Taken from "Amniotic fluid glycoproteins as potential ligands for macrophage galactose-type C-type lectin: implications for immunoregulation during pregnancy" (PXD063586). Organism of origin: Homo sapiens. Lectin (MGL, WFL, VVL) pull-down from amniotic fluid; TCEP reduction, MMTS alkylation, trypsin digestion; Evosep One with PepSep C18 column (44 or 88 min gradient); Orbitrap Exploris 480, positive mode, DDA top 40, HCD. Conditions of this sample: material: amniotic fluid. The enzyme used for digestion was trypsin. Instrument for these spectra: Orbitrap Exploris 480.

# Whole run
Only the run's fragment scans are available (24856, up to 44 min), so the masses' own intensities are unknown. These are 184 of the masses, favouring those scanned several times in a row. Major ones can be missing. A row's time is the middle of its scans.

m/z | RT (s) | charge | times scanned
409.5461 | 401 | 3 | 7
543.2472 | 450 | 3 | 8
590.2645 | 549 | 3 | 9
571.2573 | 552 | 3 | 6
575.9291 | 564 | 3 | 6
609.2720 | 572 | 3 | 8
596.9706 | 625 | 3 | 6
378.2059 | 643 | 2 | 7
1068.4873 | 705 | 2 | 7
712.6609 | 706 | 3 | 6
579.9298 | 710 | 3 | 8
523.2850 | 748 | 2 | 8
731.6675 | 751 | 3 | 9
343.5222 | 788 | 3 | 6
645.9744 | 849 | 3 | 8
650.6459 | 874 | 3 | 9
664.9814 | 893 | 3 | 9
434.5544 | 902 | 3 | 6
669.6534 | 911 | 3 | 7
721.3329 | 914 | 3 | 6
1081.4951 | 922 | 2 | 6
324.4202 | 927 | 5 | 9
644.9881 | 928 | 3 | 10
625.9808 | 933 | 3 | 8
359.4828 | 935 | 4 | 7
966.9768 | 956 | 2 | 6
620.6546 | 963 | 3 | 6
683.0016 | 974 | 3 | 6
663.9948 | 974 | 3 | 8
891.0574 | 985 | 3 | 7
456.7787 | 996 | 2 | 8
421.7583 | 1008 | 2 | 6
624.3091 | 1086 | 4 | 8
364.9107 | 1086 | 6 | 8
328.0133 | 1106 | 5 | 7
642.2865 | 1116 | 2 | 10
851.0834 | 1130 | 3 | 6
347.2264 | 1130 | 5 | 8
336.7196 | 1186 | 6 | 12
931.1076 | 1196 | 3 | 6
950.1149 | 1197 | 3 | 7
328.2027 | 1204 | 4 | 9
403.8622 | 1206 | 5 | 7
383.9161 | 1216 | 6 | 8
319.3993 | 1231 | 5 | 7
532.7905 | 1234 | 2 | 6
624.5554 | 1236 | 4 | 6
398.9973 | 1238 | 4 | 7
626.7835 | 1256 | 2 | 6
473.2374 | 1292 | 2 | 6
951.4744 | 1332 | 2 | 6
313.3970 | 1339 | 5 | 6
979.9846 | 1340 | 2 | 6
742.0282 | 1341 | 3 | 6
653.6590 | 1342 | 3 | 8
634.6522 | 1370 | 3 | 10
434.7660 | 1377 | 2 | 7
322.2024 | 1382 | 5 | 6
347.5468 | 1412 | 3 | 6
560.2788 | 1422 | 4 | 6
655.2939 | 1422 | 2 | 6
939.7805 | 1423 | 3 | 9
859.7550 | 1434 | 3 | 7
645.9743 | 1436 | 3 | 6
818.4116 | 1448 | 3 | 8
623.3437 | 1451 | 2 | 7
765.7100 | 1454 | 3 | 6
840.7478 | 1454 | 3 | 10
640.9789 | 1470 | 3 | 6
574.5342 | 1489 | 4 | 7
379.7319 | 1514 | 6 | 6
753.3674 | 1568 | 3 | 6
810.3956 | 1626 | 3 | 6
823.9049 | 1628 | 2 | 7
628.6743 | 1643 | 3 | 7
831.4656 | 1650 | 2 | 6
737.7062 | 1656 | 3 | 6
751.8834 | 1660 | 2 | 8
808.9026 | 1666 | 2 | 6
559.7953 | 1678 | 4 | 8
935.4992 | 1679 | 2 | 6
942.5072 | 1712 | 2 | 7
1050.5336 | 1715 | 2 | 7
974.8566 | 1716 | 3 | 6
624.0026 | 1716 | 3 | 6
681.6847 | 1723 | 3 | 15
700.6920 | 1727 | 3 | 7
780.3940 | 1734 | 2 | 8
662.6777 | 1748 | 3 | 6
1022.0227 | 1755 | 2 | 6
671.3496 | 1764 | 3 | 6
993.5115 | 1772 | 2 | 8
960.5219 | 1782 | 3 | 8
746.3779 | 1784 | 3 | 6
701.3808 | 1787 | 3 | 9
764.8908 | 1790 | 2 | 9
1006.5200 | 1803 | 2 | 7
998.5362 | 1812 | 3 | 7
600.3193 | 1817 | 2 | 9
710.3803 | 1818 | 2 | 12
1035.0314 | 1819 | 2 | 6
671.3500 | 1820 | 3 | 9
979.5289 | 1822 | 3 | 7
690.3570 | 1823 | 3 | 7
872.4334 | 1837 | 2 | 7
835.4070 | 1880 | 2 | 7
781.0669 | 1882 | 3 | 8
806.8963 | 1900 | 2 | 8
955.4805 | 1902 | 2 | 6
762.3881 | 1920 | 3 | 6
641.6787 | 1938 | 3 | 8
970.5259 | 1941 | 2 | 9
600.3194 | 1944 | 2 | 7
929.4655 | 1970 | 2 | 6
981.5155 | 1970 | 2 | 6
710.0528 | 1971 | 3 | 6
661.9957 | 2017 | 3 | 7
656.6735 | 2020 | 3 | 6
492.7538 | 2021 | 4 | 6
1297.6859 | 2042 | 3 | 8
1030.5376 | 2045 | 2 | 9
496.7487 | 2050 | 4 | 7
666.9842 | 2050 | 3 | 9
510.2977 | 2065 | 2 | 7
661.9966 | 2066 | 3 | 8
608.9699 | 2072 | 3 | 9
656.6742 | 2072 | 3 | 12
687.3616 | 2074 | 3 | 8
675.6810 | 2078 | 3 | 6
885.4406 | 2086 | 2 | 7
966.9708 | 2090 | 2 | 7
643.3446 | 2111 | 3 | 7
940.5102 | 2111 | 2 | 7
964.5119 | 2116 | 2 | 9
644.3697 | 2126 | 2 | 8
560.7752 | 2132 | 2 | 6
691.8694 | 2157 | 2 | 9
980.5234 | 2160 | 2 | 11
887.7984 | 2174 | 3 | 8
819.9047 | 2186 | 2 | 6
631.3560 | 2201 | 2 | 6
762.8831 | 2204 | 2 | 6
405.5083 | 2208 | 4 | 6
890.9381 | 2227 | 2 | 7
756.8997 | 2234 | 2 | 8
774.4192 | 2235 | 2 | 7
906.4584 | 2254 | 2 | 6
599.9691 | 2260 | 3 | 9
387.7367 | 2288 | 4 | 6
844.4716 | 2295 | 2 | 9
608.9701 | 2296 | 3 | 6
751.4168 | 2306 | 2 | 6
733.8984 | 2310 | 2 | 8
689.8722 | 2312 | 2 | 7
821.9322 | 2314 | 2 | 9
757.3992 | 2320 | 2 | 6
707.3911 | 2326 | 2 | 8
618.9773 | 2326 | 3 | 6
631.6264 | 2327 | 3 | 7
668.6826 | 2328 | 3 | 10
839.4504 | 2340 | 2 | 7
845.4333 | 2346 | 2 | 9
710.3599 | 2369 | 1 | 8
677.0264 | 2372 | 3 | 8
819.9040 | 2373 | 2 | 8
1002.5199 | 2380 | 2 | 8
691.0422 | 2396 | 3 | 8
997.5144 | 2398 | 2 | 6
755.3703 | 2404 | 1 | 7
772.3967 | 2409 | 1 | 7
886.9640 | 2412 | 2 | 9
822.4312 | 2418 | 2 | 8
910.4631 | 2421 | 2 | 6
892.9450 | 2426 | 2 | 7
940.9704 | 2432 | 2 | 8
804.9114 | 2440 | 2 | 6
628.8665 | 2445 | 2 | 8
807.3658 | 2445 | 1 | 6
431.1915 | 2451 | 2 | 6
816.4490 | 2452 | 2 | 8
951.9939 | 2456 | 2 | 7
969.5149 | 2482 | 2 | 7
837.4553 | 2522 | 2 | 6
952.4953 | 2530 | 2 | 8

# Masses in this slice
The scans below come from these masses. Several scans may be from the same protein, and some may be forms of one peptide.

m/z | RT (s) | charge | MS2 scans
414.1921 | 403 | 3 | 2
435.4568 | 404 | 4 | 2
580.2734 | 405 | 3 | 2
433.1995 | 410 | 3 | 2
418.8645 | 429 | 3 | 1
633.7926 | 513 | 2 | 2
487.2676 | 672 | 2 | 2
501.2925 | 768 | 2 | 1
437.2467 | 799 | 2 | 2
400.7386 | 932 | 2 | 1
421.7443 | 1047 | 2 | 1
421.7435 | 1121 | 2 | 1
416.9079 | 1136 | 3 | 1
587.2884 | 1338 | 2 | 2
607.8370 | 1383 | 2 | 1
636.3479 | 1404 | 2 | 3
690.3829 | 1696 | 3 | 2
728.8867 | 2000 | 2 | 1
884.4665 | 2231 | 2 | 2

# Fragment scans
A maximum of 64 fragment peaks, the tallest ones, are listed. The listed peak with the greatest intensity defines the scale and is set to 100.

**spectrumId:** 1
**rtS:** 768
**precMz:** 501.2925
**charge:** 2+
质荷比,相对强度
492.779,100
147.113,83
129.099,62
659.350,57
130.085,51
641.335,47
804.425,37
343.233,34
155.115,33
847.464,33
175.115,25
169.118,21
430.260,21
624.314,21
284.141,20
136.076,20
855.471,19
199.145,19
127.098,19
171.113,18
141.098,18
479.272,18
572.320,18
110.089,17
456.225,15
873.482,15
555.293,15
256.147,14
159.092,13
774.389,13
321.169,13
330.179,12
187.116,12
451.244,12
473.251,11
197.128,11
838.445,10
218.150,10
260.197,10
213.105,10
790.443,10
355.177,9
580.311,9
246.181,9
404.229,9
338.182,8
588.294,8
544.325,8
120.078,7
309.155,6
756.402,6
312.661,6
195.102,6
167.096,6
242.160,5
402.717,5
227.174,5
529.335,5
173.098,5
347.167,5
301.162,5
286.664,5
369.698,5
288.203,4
Best match: [+26.0157]-KGNFVSPVK (0.85); alternatively something else (0.15)
From: Pro-cathepsin H (CTSH, P09668)
Peak labels: 120.078 (imm(F)); 130.085 (y_1-17); 147.113 (y_1); 155.115 (b_1); 197.128 (PV internal); 246.181 (y_2); 286.664 (b_5^2+); 309.155 (b_3-17); 321.169 (b_6-18^2+); 330.179 (b_6^2+); 343.233 (y_3); 369.698 (b_7-18^2+); 430.260 (y_4); 456.225 (b_4-17); 473.251 (b_4); 492.779 (p-17^2+); 529.335 (y_5); 544.325 (a_5); 555.293 (b_5-17); 572.320 (b_5); 641.335 (b_6-18); 659.350 (b_6); 756.402 (b_7); 790.443 (y_7); 838.445 (b_8-17); 847.464 (y_8); 855.471 (b_8)

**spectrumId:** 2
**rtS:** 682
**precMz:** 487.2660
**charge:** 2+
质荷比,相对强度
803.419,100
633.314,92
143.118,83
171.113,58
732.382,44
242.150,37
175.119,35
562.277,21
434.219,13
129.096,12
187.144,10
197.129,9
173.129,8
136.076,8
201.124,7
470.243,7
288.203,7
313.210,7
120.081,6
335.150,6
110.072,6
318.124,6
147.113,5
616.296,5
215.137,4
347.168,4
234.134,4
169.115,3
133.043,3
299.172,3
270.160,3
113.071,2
Best match: AVAVAQVC[+57.0215]R (0.99)
From: Pulmonary surfactant-associated protein B (SFTPB, P07988)
Peak labels: 133.043 (imm(C(cam))); 143.118 (a_2); 171.113 (b_2); 175.119 (y_1); 242.150 (b_3); 299.172 (VAQ internal); 318.124 (y_2-17); 335.150 (y_2); 434.219 (y_3); 562.277 (y_4); 633.314 (y_5); 732.382 (y_6); 803.419 (y_7)

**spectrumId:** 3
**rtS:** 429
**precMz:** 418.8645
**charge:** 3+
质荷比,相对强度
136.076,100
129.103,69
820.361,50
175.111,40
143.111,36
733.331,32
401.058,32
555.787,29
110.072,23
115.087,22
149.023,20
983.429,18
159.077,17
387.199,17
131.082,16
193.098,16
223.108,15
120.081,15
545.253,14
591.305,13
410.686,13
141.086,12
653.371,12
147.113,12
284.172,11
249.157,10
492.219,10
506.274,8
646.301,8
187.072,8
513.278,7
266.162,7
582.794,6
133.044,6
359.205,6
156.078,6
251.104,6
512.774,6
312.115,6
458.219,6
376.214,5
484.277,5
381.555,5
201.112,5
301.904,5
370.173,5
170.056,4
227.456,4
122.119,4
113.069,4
Best match: TGIYSSTSC[+71.0371]HK (0.90)
From: Pro-cathepsin H (CTSH, P09668)
Peak labels: 110.072 (imm(H)); 129.103 (y_1-18); 131.082 (a_2); 136.076 (imm(Y)); 147.113 (y_1); 159.077 (b_2); 223.108 (YS-28 internal); 251.104 (YS internal); 266.162 (y_2-18); 284.172 (y_2); 312.115 (C[+71.0371]H internal); 410.686 (y_7^2+); 458.219 (y_3); 492.219 (y_8^2+); 545.253 (y_4); 646.301 (y_5); 733.331 (y_6); 820.361 (y_7); 983.429 (y_8)

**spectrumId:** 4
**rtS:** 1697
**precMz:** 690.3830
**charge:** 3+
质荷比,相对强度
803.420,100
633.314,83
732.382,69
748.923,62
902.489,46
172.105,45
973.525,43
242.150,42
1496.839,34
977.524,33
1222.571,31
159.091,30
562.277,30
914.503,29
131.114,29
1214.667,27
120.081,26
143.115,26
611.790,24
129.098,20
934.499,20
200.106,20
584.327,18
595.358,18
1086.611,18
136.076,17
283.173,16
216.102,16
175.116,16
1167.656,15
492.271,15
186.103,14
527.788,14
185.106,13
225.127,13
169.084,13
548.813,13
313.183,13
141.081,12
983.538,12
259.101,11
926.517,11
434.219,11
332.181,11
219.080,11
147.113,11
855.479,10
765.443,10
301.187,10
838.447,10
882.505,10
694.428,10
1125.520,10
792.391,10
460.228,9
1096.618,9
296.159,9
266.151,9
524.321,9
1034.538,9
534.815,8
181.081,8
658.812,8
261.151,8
Against scan 2, the neutral mass is about 1095.61 Da heavier. Recurring here: that scan's y_3, y_4, y_5, y_6 and y_7.
Best match: IQAM[+15.9949]IPK[+57.0215]GALAVAVAQVC[+57.0215]R (0.70); alternatively something else (0.30)
From: Pulmonary surfactant-associated protein B (SFTPB, P07988), if the peptide is right
Peak labels: 219.080 (AM[+15.9949] internal); 242.150 (b_2); 296.159 (b_3-17); 434.219 (y_3); 460.228 (b_4); 492.271 (b_9^2+); 524.321 (PK[+57.0215]GAL internal); 548.813 (b_10^2+); 562.277 (y_4); 584.327 (b_11^2+); 595.358 (PK[+57.0215]GALA internal); 633.314 (y_5); 732.382 (y_6); 748.923 (y_14^2+); 803.420 (y_7); 838.447 (b_7-17); 855.479 (b_7); 882.505 (y_17-64^2+); 902.489 (y_8); 914.503 (y_17^2+); 973.525 (y_9); 983.538 (b_9); 1086.611 (y_10); 1096.618 (b_10); 1167.656 (b_11); 1214.667 (y_12); 1496.839 (y_14)

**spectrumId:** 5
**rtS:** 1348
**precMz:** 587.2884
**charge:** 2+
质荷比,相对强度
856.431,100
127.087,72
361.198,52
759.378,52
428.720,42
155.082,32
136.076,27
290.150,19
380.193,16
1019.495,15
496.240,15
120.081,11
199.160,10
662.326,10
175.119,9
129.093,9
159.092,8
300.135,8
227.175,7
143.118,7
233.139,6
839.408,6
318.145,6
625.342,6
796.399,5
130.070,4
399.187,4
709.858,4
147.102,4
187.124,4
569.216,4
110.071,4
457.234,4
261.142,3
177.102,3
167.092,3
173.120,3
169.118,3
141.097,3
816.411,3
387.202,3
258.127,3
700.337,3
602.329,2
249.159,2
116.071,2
Best match: GPYPPSVDWR (0.99)
From: Pro-cathepsin H (CTSH, P09668)
Peak labels: 127.087 (a_2); 136.076 (imm(Y)); 155.082 (b_2); 159.092 (imm(W)); 175.119 (y_1); 290.150 (a_3); 300.135 (b_3-18); 318.145 (b_3); 361.198 (y_2); 380.193 (y_6^2+); 399.187 (PSVD internal); 428.720 (y_7^2+); 496.240 (PPSVD internal); 662.326 (y_5); 759.378 (y_6); 839.408 (y_7-17); 856.431 (y_7); 1019.495 (y_8)

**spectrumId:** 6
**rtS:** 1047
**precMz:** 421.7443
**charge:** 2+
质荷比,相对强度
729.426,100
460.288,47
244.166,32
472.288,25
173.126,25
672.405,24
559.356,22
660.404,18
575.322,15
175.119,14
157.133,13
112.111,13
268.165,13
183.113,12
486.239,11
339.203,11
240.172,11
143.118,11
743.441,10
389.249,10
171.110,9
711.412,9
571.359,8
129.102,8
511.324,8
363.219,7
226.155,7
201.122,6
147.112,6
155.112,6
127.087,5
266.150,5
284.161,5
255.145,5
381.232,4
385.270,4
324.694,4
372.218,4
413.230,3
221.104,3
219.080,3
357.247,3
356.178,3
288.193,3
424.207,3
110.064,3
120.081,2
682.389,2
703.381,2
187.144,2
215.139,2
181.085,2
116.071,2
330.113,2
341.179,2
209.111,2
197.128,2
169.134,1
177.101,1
Best match: [+26.0157]-IQAM[+15.9949]IPK (0.90)
From: Pulmonary surfactant-associated protein B (SFTPB, P07988)
Peak labels: 112.111 (a_1); 129.102 (y_1-18); 147.112 (y_1); 226.155 (y_2-18); 240.172 (a_2); 244.166 (y_2); 268.165 (b_2); 339.203 (b_3); 357.247 (y_3); 413.230 (p-17^2+); 486.239 (b_4); 511.324 (y_5-64); 575.322 (y_5); 703.381 (y_6)

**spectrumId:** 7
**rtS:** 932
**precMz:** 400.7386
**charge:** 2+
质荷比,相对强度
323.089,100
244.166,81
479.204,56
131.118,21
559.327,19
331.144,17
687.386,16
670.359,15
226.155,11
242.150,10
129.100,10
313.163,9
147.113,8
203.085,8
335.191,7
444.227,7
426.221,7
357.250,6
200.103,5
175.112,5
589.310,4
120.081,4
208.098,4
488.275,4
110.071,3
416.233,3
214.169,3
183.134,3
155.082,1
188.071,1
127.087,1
Against scan 6, this peptide measures about 42.01 Da lighter. The peaks in common include scan 6's y_1, y_2 and y_3. Shifted by that mass: that scan's b_4 to 444.227.
Best match: IQAMIPK (0.95)
From: Pulmonary surfactant-associated protein B (SFTPB, P07988)
Peak labels: 147.113 (y_1); 226.155 (y_2-18); 242.150 (b_2); 244.166 (y_2); 331.144 (QAM internal); 357.250 (y_3); 416.233 (a_4); 426.221 (b_4-18); 444.227 (b_4); 559.327 (y_5); 670.359 (y_6-17); 687.386 (y_6)

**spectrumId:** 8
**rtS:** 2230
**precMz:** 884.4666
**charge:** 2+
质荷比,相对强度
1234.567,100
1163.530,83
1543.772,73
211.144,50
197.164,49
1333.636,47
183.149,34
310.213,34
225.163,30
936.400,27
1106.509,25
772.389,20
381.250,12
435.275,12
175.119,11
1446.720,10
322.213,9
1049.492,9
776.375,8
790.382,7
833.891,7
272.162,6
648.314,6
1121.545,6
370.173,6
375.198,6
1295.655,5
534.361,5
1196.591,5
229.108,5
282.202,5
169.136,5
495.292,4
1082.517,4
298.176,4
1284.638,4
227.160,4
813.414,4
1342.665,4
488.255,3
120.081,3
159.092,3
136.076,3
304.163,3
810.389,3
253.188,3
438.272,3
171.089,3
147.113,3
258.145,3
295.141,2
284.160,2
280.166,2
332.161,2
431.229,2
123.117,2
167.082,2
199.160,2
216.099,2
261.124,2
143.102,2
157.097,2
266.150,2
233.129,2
Best match: [+26.0157]-VVPLVAGGIC[+57.0215]QC[+57.0215]LAER (0.80); alternatively something else (0.20)
From: Pulmonary surfactant-associated protein B (SFTPB, P07988), if the peptide is right
Peak labels: 175.119 (y_1); 183.149 (PL-28 internal); 197.164 (a_2); 211.144 (PL internal); 304.163 (y_2); 310.213 (VPL internal); 322.213 (b_3); 375.198 (y_3); 381.250 (PLVA internal); 438.272 (PLVAG internal); 495.292 (PLVAGG internal); 534.361 (b_5); 648.314 (y_5); 772.389 (y_14^2+); 776.375 (y_6); 813.414 (y_15-17^2+); 936.400 (y_7); 1049.492 (y_8); 1106.509 (y_9); 1163.530 (y_10); 1234.567 (y_11); 1333.636 (y_12); 1446.720 (y_13); 1543.772 (y_14)

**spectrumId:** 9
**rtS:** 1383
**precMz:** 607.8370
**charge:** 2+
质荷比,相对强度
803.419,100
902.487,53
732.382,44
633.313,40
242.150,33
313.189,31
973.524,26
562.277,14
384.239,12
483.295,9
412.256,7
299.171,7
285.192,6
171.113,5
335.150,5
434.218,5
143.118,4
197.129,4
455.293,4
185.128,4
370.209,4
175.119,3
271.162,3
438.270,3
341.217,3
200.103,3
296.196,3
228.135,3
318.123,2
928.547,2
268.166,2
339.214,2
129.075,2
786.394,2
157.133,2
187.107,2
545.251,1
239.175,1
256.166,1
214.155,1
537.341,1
Relative to scan 2, this peptide measures about 241.14 Da heavier. Recurring here: scan 2's y_1, y_2, y_3, y_4, y_5, y_6 and y_7. Moved by the same mass: scan 2's b_2 to 412.256 (b_5 here), b_3 to 483.295 (b_6 here).
Best match: GALAVAVAQVC[+57.0215]R (0.99)
From: Pulmonary surfactant-associated protein B (SFTPB, P07988)
Peak labels: 143.118 (AV-28 internal); 157.133 (AL-28 internal); 171.113 (AV internal); 175.119 (y_1); 185.128 (AL internal); 200.103 (AQ internal); 214.155 (a_3); 228.135 (QV internal); 242.150 (b_3); 256.166 (ALA internal); 285.192 (a_4); 299.171 (VAQ internal); 313.189 (b_4); 318.123 (y_2-17); 335.150 (y_2); 341.217 (AVAV internal); 370.209 (AVAQ internal); 412.256 (b_5); 434.218 (y_3); 483.295 (b_6); 545.251 (y_4-17); 562.277 (y_4); 633.313 (y_5); 732.382 (y_6); 786.394 (y_7-17); 803.419 (y_7); 902.487 (y_8); 973.524 (y_9)

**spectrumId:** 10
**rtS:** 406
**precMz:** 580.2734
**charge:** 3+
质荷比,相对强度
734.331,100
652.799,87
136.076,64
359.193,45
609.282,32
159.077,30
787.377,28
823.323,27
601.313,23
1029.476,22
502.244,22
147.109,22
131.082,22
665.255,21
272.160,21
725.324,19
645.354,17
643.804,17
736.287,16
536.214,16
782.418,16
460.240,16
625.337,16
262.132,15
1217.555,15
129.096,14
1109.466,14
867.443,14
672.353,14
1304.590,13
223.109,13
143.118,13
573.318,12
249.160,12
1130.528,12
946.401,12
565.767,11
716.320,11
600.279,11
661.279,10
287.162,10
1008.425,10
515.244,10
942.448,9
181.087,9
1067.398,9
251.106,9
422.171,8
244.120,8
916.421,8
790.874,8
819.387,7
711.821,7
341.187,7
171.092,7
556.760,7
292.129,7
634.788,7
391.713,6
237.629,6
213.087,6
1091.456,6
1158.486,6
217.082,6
Against scan 3, the neutral mass is about 484.23 Da heavier. Shared peaks include scan 3's b_2. Shifted by that mass: scan 3's y_3 to 942.448 (y_7 here), y_4 to 1029.476 (y_8 here), y_5 to 1130.528 (y_9 here), y_6 to 1217.555 (y_10 here), y_7 to 1304.590 (y_11 here).
Best match: TGIYSSTSC[+57.0215]HK[+57.0215]TPDK (0.85); alternatively something else (0.15)
From: Pro-cathepsin H (CTSH, P09668)
Peak labels: 131.082 (a_2); 136.076 (imm(Y)); 159.077 (b_2); 171.092 (y_3-18^2+); 213.087 (PD internal); 272.160 (b_3); 359.193 (y_3); 391.713 (y_6^2+); 460.240 (y_4); 515.244 (y_8^2+); 556.760 (y_9-18^2+); 565.767 (y_9^2+); 600.279 (y_10-18^2+); 609.282 (b_6); 645.354 (y_5); 652.799 (y_11^2+); 725.324 (y_12-18^2+); 734.331 (y_12^2+); 782.418 (y_6); 790.874 (y_13^2+); 819.387 (y_14^2+); 942.448 (y_7); 1029.476 (y_8); 1130.528 (y_9); 1217.555 (y_10); 1304.590 (y_11)

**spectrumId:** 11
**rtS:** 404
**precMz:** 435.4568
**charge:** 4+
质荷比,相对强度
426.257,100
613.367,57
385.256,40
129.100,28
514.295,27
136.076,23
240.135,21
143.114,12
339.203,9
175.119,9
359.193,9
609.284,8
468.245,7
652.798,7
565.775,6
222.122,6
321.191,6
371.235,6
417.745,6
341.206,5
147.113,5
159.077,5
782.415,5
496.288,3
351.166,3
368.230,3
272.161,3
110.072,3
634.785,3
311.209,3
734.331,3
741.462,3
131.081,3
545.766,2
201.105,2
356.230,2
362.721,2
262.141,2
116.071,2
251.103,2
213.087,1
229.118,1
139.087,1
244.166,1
Best match: TGIYSSTSC[+57.0215]HK[+57.0215]TPDK (0.35); alternatively TGIYSSTSC[+57.0215]H[+57.0215]KTPDK (0.35); alternatively something else (0.30)
From: Pro-cathepsin H (CTSH, P09668), if the peptide is right
Peak labels for the first candidate: 110.072 (imm(H)); 131.081 (a_2); 136.076 (imm(Y)); 147.113 (y_1); 159.077 (b_2); 244.166 (a_3); 262.141 (y_2); 272.161 (b_3); 359.193 (y_3); 609.284 (b_6); 652.798 (y_11^2+); 734.331 (y_12^2+); 782.415 (y_6)

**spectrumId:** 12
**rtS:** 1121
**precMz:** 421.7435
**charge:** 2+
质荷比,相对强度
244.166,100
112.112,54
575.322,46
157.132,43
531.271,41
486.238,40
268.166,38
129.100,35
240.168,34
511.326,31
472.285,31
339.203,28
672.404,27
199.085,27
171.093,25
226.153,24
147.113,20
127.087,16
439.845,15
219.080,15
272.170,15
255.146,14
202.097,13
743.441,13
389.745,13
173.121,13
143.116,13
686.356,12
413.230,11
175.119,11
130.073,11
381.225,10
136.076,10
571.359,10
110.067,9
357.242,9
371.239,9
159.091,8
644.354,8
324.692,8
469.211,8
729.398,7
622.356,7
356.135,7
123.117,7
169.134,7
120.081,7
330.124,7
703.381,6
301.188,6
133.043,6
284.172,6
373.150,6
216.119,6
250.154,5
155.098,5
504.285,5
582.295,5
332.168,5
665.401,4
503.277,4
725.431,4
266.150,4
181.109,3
Same precursor as scan 6. The peaks in common include that scan's b_2, b_3, b_4, y_1, y_2, y_5 and y_6.
Best match: [+26.0157]-IQAM[+15.9949]IPK (0.90)
From: Pulmonary surfactant-associated protein B (SFTPB, P07988)
Peak labels: 112.112 (a_1); 147.113 (y_1); 226.153 (y_2-18); 240.168 (a_2); 244.166 (y_2); 250.154 (b_2-18); 268.166 (b_2); 339.203 (b_3); 389.745 (p-64^2+); 413.230 (p-17^2+); 469.211 (b_4-17); 486.238 (b_4); 504.285 (y_4); 511.326 (y_5-64); 575.322 (y_5); 582.295 (b_5-17); 686.356 (y_6-17); 703.381 (y_6)

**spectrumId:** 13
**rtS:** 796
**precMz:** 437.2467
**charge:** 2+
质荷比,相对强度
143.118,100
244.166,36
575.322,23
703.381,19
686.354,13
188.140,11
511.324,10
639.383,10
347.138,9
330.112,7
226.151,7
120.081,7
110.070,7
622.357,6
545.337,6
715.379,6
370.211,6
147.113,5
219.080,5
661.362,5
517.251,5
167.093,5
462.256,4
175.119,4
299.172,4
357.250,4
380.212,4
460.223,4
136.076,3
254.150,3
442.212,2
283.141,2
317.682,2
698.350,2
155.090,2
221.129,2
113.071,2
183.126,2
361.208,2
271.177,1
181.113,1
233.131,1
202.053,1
Compared with scan 6, the neutral mass is about 31.00 Da heavier. The peaks in common include scan 6's y_1, y_2, y_3, y_5 and y_6. Moved by the same mass: scan 6's b_2 to 299.172, b_3 to 370.211.
Best match: [+57.0215]-IQAM[+15.9949]IPK (0.90)
From: Pulmonary surfactant-associated protein B (SFTPB, P07988)
Peak labels: 143.118 (a_1); 147.113 (y_1); 219.080 (AM[+15.9949] internal); 244.166 (y_2); 271.177 (a_2); 299.172 (b_2); 347.138 (QAM[+15.9949] internal); 357.250 (y_3); 370.211 (b_3); 460.223 (QAM[+15.9949]I internal); 511.324 (y_5-64); 575.322 (y_5); 639.383 (y_6-64); 686.354 (y_6-17); 703.381 (y_6)

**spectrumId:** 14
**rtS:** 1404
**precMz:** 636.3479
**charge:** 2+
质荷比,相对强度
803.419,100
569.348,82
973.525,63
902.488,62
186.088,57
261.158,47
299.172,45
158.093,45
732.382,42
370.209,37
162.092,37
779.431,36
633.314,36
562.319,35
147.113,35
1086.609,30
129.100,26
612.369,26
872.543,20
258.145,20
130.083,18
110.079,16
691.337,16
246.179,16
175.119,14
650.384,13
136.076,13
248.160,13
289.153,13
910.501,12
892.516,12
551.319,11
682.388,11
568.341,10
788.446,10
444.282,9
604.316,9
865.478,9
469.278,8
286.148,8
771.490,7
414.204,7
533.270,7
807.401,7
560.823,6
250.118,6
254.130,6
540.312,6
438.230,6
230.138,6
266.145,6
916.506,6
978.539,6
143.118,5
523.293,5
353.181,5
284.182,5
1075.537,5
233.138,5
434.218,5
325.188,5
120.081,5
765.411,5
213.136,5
Relative to scan 9, this peptide measures about 57.02 Da heavier. Shared peaks include that scan's y_1, y_3, y_5, y_6, y_7, y_8 and y_9. Shifted by that mass: that scan's b_3 to 299.172, b_4 to 370.209, b_5 to 469.278, b_6 to 540.312.
Best match: [+57.0215]-GALAVAVAQVC[+57.0215]R (0.70); alternatively something else (0.30)
From: Pulmonary surfactant-associated protein B (SFTPB, P07988), if the peptide is right
Peak labels: 158.093 (a_2); 175.119 (y_1); 186.088 (b_2); 299.172 (b_3); 370.209 (b_4); 434.218 (y_3); 469.278 (b_5); 540.312 (b_6); 633.314 (y_5); 732.382 (y_6); 803.419 (y_7); 902.488 (y_8); 973.525 (y_9); 1086.609 (y_10)

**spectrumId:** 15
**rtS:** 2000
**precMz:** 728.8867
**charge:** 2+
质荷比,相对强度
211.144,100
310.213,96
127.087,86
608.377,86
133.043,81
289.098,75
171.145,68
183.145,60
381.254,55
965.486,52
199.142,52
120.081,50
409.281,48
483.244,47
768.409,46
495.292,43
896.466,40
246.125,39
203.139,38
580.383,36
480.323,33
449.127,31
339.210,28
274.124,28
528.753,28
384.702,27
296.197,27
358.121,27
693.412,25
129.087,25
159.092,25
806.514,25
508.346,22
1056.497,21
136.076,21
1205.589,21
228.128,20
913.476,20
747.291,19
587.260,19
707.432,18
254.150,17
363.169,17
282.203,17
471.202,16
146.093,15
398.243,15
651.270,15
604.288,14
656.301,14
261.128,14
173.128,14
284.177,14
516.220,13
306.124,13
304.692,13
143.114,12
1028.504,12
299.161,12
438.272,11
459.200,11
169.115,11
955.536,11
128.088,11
Best match: VVPLVAGGIC[+57.0215]QC[+57.0215]LA (0.90)
From: Pulmonary surfactant-associated protein B (SFTPB, P07988)
Peak labels: 133.043 (imm(C(cam))); 199.142 (b_2); 203.139 (y_2); 296.197 (b_3); 363.169 (y_3); 409.281 (b_4); 508.346 (b_5); 806.514 (b_9)

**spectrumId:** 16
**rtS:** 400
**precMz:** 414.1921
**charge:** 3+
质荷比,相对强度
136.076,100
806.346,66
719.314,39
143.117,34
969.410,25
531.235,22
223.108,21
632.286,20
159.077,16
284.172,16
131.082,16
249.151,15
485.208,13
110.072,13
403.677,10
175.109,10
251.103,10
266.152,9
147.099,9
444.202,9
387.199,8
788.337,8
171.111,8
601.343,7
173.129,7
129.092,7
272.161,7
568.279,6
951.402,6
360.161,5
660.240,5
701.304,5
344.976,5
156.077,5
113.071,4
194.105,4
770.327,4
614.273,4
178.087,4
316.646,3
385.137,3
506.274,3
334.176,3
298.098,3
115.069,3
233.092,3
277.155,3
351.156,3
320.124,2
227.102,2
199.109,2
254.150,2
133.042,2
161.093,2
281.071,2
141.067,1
Relative to scan 3, this peptide measures about 14.02 Da lighter. The peaks in common include scan 3's b_2 and y_2. Moved by the same mass: scan 3's y_3 to 444.202, y_4 to 531.235, y_5 to 632.286, y_6 to 719.314, y_7 to 806.346.
Best match: TGIYSSTSC[+57.0215]HK (0.99)
From: Pro-cathepsin H (CTSH, P09668)
Peak labels: 110.072 (imm(H)); 131.082 (a_2); 133.042 (imm(C(cam))); 136.076 (imm(Y)); 141.067 (b_2-18); 143.117 (GI-28 internal); 159.077 (b_2); 171.111 (GI internal); 223.108 (YS-28 internal); 233.092 (YS-18 internal); 251.103 (YS internal); 254.150 (b_3-18); 272.161 (b_3); 277.155 (IY internal); 284.172 (y_2); 298.098 (C[+57.0215]H internal); 316.646 (y_5^2+); 334.176 (GIY internal); 351.156 (y_6-18^2+); 360.161 (y_6^2+); 403.677 (y_7^2+); 444.202 (y_3); 485.208 (y_8^2+); 531.235 (y_4); 614.273 (y_5-18); 632.286 (y_5); 701.304 (y_6-18); 719.314 (y_6); 788.337 (y_7-18); 806.346 (y_7); 951.402 (y_8-18); 969.410 (y_8)

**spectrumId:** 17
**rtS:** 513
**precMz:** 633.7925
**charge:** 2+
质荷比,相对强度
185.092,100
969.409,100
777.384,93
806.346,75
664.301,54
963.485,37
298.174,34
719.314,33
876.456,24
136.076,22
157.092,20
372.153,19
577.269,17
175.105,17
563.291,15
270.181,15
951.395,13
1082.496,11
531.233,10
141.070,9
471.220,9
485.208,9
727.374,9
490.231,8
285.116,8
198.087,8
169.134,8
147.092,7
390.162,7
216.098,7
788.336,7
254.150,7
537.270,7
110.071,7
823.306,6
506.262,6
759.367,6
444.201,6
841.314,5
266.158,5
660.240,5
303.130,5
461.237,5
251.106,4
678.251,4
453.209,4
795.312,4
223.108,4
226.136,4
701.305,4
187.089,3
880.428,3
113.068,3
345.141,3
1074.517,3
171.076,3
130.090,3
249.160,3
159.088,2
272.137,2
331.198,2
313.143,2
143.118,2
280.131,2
Compared with scan 16, this peptide measures about 26.02 Da heavier. Shared peaks include that scan's y_3, y_4, y_6, y_7, y_8 and y_8^2+. Moved by the same mass: that scan's b_2 to 185.092, b_3 to 298.174.
Best match: [+26.0157]-TGIYSSTSC[+57.0215]HK (0.80); alternatively something else (0.20)
From: Pro-cathepsin H (CTSH, P09668), if the peptide is right
Peak labels: 110.071 (imm(H)); 136.076 (imm(Y)); 185.092 (b_2); 270.181 (a_3); 298.174 (b_3); 444.201 (y_3); 461.237 (b_4); 485.208 (y_8^2+); 531.233 (y_4); 701.305 (y_6-18); 719.314 (y_6); 788.336 (y_7-18); 806.346 (y_7); 951.395 (y_8-18); 969.409 (y_8); 1082.496 (y_9)

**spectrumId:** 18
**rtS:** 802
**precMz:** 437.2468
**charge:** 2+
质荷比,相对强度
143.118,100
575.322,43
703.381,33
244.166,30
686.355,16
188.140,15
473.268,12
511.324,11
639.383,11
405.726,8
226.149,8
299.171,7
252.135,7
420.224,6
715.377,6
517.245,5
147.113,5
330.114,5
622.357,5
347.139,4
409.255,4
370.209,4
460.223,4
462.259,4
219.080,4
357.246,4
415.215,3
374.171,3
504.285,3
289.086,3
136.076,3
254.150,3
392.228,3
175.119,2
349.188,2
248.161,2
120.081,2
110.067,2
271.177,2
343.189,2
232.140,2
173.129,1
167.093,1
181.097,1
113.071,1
The same precursor as scan 13 and at about the same time. Shared peaks include that scan's b_2, b_3, y_1, y_2, y_3, y_5 and y_6.
Best match: [+57.0215]-IQAM[+15.9949]IPK (0.90)
From: Pulmonary surfactant-associated protein B (SFTPB, P07988)
Peak labels: 143.118 (a_1); 147.113 (y_1); 219.080 (AM[+15.9949] internal); 244.166 (y_2); 271.177 (a_2); 299.171 (b_2); 347.139 (QAM[+15.9949] internal); 357.246 (y_3); 370.209 (b_3); 460.223 (QAM[+15.9949]I internal); 504.285 (y_4); 511.324 (y_5-64); 517.245 (b_4); 575.322 (y_5); 639.383 (y_6-64); 686.355 (y_6-17); 703.381 (y_6)

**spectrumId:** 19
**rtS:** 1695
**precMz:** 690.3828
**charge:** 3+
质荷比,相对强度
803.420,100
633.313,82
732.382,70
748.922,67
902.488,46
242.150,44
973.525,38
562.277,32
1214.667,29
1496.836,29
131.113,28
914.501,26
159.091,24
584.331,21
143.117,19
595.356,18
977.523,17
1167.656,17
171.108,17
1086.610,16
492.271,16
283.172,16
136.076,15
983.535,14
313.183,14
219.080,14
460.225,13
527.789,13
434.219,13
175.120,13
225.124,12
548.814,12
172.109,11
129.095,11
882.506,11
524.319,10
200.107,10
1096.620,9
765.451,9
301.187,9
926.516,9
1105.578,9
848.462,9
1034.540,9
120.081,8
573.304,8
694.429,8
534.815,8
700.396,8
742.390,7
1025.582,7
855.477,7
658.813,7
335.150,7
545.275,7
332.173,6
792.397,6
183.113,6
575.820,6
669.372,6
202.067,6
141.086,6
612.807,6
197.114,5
Against scan 9, this peptide measures about 854.47 Da heavier. Recurring here: that scan's y_2, y_3, y_4, y_5, y_6, y_7, y_8 and y_9. Moved by the same mass: that scan's b_3 to 1096.620 (b_10 here), b_4 to 1167.656 (b_11 here).
Best match: IQAM[+15.9949]IPK[+57.0215]GALAVAVAQVC[+57.0215]R (0.75); alternatively something else (0.25)
From: Pulmonary surfactant-associated protein B (SFTPB, P07988), if the peptide is right
Peak labels: 175.120 (y_1); 219.080 (AM[+15.9949] internal); 225.124 (b_2-17); 242.150 (b_2); 335.150 (y_2); 434.219 (y_3); 460.225 (b_4); 492.271 (b_9^2+); 524.319 (PK[+57.0215]GAL internal); 548.814 (b_10^2+); 562.277 (y_4); 573.304 (b_5); 575.820 (b_11-17^2+); 584.331 (b_11^2+); 595.356 (PK[+57.0215]GALA internal); 633.313 (y_5); 700.396 (y_13^2+); 732.382 (y_6); 748.922 (y_14^2+); 803.420 (y_7); 855.477 (b_7); 882.506 (y_17-64^2+); 902.488 (y_8); 914.501 (y_17^2+); 973.525 (y_9); 983.535 (b_9); 1086.610 (y_10); 1096.620 (b_10); 1167.656 (b_11); 1214.667 (y_12); 1496.836 (y_14)

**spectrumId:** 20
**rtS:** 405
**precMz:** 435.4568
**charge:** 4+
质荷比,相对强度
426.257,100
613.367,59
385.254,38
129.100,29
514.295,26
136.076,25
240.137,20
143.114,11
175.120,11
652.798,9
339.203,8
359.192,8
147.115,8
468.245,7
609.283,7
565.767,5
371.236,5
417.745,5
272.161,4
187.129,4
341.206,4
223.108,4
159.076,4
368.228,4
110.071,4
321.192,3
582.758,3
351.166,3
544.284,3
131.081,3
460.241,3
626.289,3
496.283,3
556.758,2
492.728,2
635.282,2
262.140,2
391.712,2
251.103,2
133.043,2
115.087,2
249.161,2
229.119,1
Best match: TGIYSSTSC[+57.0215]HK[+57.0215]TPDK (0.35); alternatively TGIYSSTSC[+57.0215]H[+57.0215]KTPDK (0.35); alternatively something else (0.30)
From: Pro-cathepsin H (CTSH, P09668), if the peptide is right
Peak labels for the first candidate: 110.071 (imm(H)); 131.081 (a_2); 133.043 (imm(C(cam))); 136.076 (imm(Y)); 147.115 (y_1); 159.076 (b_2); 262.140 (y_2); 272.161 (b_3); 359.192 (y_3); 391.712 (y_6^2+); 460.241 (y_4); 556.758 (y_9-18^2+); 565.767 (y_9^2+); 609.283 (b_6); 652.798 (y_11^2+)

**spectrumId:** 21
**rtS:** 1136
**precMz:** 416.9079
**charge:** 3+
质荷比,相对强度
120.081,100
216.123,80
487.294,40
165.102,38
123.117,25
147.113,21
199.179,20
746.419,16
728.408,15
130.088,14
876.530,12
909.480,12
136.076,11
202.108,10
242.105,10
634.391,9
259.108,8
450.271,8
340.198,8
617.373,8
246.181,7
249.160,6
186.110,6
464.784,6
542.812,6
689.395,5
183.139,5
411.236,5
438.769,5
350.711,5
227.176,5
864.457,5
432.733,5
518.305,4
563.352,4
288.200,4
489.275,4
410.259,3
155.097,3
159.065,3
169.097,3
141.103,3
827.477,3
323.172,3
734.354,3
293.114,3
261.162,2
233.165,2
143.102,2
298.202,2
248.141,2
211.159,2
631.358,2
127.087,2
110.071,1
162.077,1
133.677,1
Best match: FQPGK[+57.0215]AIGFVK (0.90)
From: Pro-cathepsin H (CTSH, P09668)
Peak labels: 120.081 (imm(F)); 130.088 (y_1-17); 147.113 (y_1); 246.181 (y_2); 248.141 (a_2); 259.108 (b_2-17); 340.198 (PGK[+57.0215] internal); 410.259 (y_7^2+); 411.236 (p-17^3+); 438.769 (y_8^2+); 450.271 (y_4); 487.294 (y_9^2+); 542.812 (y_10-17^2+); 563.352 (y_5); 634.391 (y_6); 876.530 (y_8)

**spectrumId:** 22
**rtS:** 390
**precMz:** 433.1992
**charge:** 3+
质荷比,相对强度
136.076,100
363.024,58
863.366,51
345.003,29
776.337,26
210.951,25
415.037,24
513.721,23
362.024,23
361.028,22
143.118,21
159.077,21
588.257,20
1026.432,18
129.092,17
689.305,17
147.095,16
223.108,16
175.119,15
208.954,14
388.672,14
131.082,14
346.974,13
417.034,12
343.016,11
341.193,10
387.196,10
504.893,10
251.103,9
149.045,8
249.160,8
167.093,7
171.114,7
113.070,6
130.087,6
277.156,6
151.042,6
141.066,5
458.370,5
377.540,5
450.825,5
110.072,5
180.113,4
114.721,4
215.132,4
Against scan 16, this peptide measures about 57.02 Da heavier. Shared peaks include that scan's b_2. Moved by the same mass, divided by the ion's charge: scan 16's y_2 to 341.193, y_4 to 588.257, y_5 to 689.305, y_6 to 776.337, y_6^2+ to 388.672.
Best match: TGIYSSTSC[+57.0215]H[+57.0215]K (0.70); alternatively something else (0.30)
From: Pro-cathepsin H (CTSH, P09668), if the peptide is right
Peak labels: 110.072 (imm(H)); 130.087 (y_1-17); 131.082 (a_2); 136.076 (imm(Y)); 141.066 (b_2-18); 143.118 (GI-28 internal); 159.077 (b_2); 171.114 (GI internal); 223.108 (YS-28 internal); 249.160 (IY-28 internal); 251.103 (YS internal); 277.156 (IY internal); 341.193 (y_2); 388.672 (y_6^2+); 513.721 (y_8^2+); 588.257 (y_4); 689.305 (y_5); 776.337 (y_6); 863.366 (y_7); 1026.432 (y_8)

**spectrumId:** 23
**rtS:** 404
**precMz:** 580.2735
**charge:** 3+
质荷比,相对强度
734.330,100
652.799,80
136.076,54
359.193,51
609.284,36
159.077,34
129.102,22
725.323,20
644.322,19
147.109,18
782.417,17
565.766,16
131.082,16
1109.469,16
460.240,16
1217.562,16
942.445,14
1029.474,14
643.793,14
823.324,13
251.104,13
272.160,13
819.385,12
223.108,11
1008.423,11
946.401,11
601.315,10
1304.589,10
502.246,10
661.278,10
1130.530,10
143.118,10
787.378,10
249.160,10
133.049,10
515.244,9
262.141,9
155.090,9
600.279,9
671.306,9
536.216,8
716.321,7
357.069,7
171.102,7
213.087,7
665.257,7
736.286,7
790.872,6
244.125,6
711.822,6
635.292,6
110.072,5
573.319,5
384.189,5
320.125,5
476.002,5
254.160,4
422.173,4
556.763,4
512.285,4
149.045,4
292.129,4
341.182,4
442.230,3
Best match: TGIYSSTSC[+57.0215]H[+57.0215]KTPDK (0.40); alternatively TGIYSSTSC[+57.0215]HK[+57.0215]TPDK (0.35); alternatively something else (0.25)
From: Pro-cathepsin H (CTSH, P09668), if the peptide is right
Peak labels for the first candidate: 110.072 (imm(H)); 129.102 (y_1-18); 131.082 (a_2); 136.076 (imm(Y)); 159.077 (b_2); 213.087 (PD internal); 223.108 (YS-28 internal); 251.104 (YS internal); 262.141 (y_2); 272.160 (b_3); 341.182 (y_3-18); 359.193 (y_3); 442.230 (y_4-18); 460.240 (y_4); 515.244 (y_8^2+); 556.763 (y_9-18^2+); 565.766 (y_9^2+); 600.279 (y_10-18^2+); 609.284 (b_6); 643.793 (y_11-18^2+); 652.799 (y_11^2+); 725.323 (y_12-18^2+); 734.330 (y_12^2+); 782.417 (y_6); 790.872 (y_13^2+); 819.385 (y_14^2+); 942.445 (y_7); 1029.474 (y_8); 1130.530 (y_9); 1217.562 (y_10); 1304.589 (y_11)

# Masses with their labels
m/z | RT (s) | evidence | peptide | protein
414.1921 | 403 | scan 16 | TGIYSSTSC[+57.0215]HK | CTSH
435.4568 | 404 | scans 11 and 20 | TGIYSSTSC[+57.0215]HK[+57.0215]TPDK (only a guess) | CTSH, if the peptide is right
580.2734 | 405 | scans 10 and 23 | TGIYSSTSC[+57.0215]HK[+57.0215]TPDK | CTSH
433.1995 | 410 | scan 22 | TGIYSSTSC[+57.0215]H[+57.0215]K (uncertain) | CTSH, if the peptide is right
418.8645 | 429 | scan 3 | TGIYSSTSC[+71.0371]HK | CTSH
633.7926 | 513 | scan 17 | [+26.0157]-TGIYSSTSC[+57.0215]HK (uncertain) | CTSH, if the peptide is right
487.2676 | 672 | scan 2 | AVAVAQVC[+57.0215]R | SFTPB
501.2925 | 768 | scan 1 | [+26.0157]-KGNFVSPVK | CTSH
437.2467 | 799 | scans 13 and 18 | [+57.0215]-IQAM[+15.9949]IPK | SFTPB
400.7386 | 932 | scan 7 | IQAMIPK | SFTPB
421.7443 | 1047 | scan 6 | [+26.0157]-IQAM[+15.9949]IPK | SFTPB
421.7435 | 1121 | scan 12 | [+26.0157]-IQAM[+15.9949]IPK | SFTPB
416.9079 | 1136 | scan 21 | FQPGK[+57.0215]AIGFVK | CTSH
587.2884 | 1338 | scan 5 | GPYPPSVDWR | CTSH
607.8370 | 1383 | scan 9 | GALAVAVAQVC[+57.0215]R | SFTPB
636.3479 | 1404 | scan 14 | [+57.0215]-GALAVAVAQVC[+57.0215]R (uncertain) | SFTPB, if the peptide is right
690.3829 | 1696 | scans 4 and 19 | IQAM[+15.9949]IPK[+57.0215]GALAVAVAQVC[+57.0215]R (uncertain) | SFTPB, if the peptide is right
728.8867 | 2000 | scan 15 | VVPLVAGGIC[+57.0215]QC[+57.0215]LA | SFTPB
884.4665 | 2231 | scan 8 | [+26.0157]-VVPLVAGGIC[+57.0215]QC[+57.0215]LAER (uncertain) | SFTPB, if the peptide is right

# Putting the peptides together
- Scans 1, 3, 5, 10, 16 and 21: 5 peptides of Pro-cathepsin H (CTSH, P09668). These scans cover residues 114-123, 125-133, 216-226 and 264-278 of its 335 residues. Scans 11, 17, 20, 22 and 23 may belong here too.
- Scans 2, 6, 7, 9, 12, 13, 15 and 18: 4 peptides of Pulmonary surfactant-associated protein B (SFTPB, P07988). These scans cover residues 218-250 of its 381 residues. Scans 4, 8, 14 and 19 may belong here too.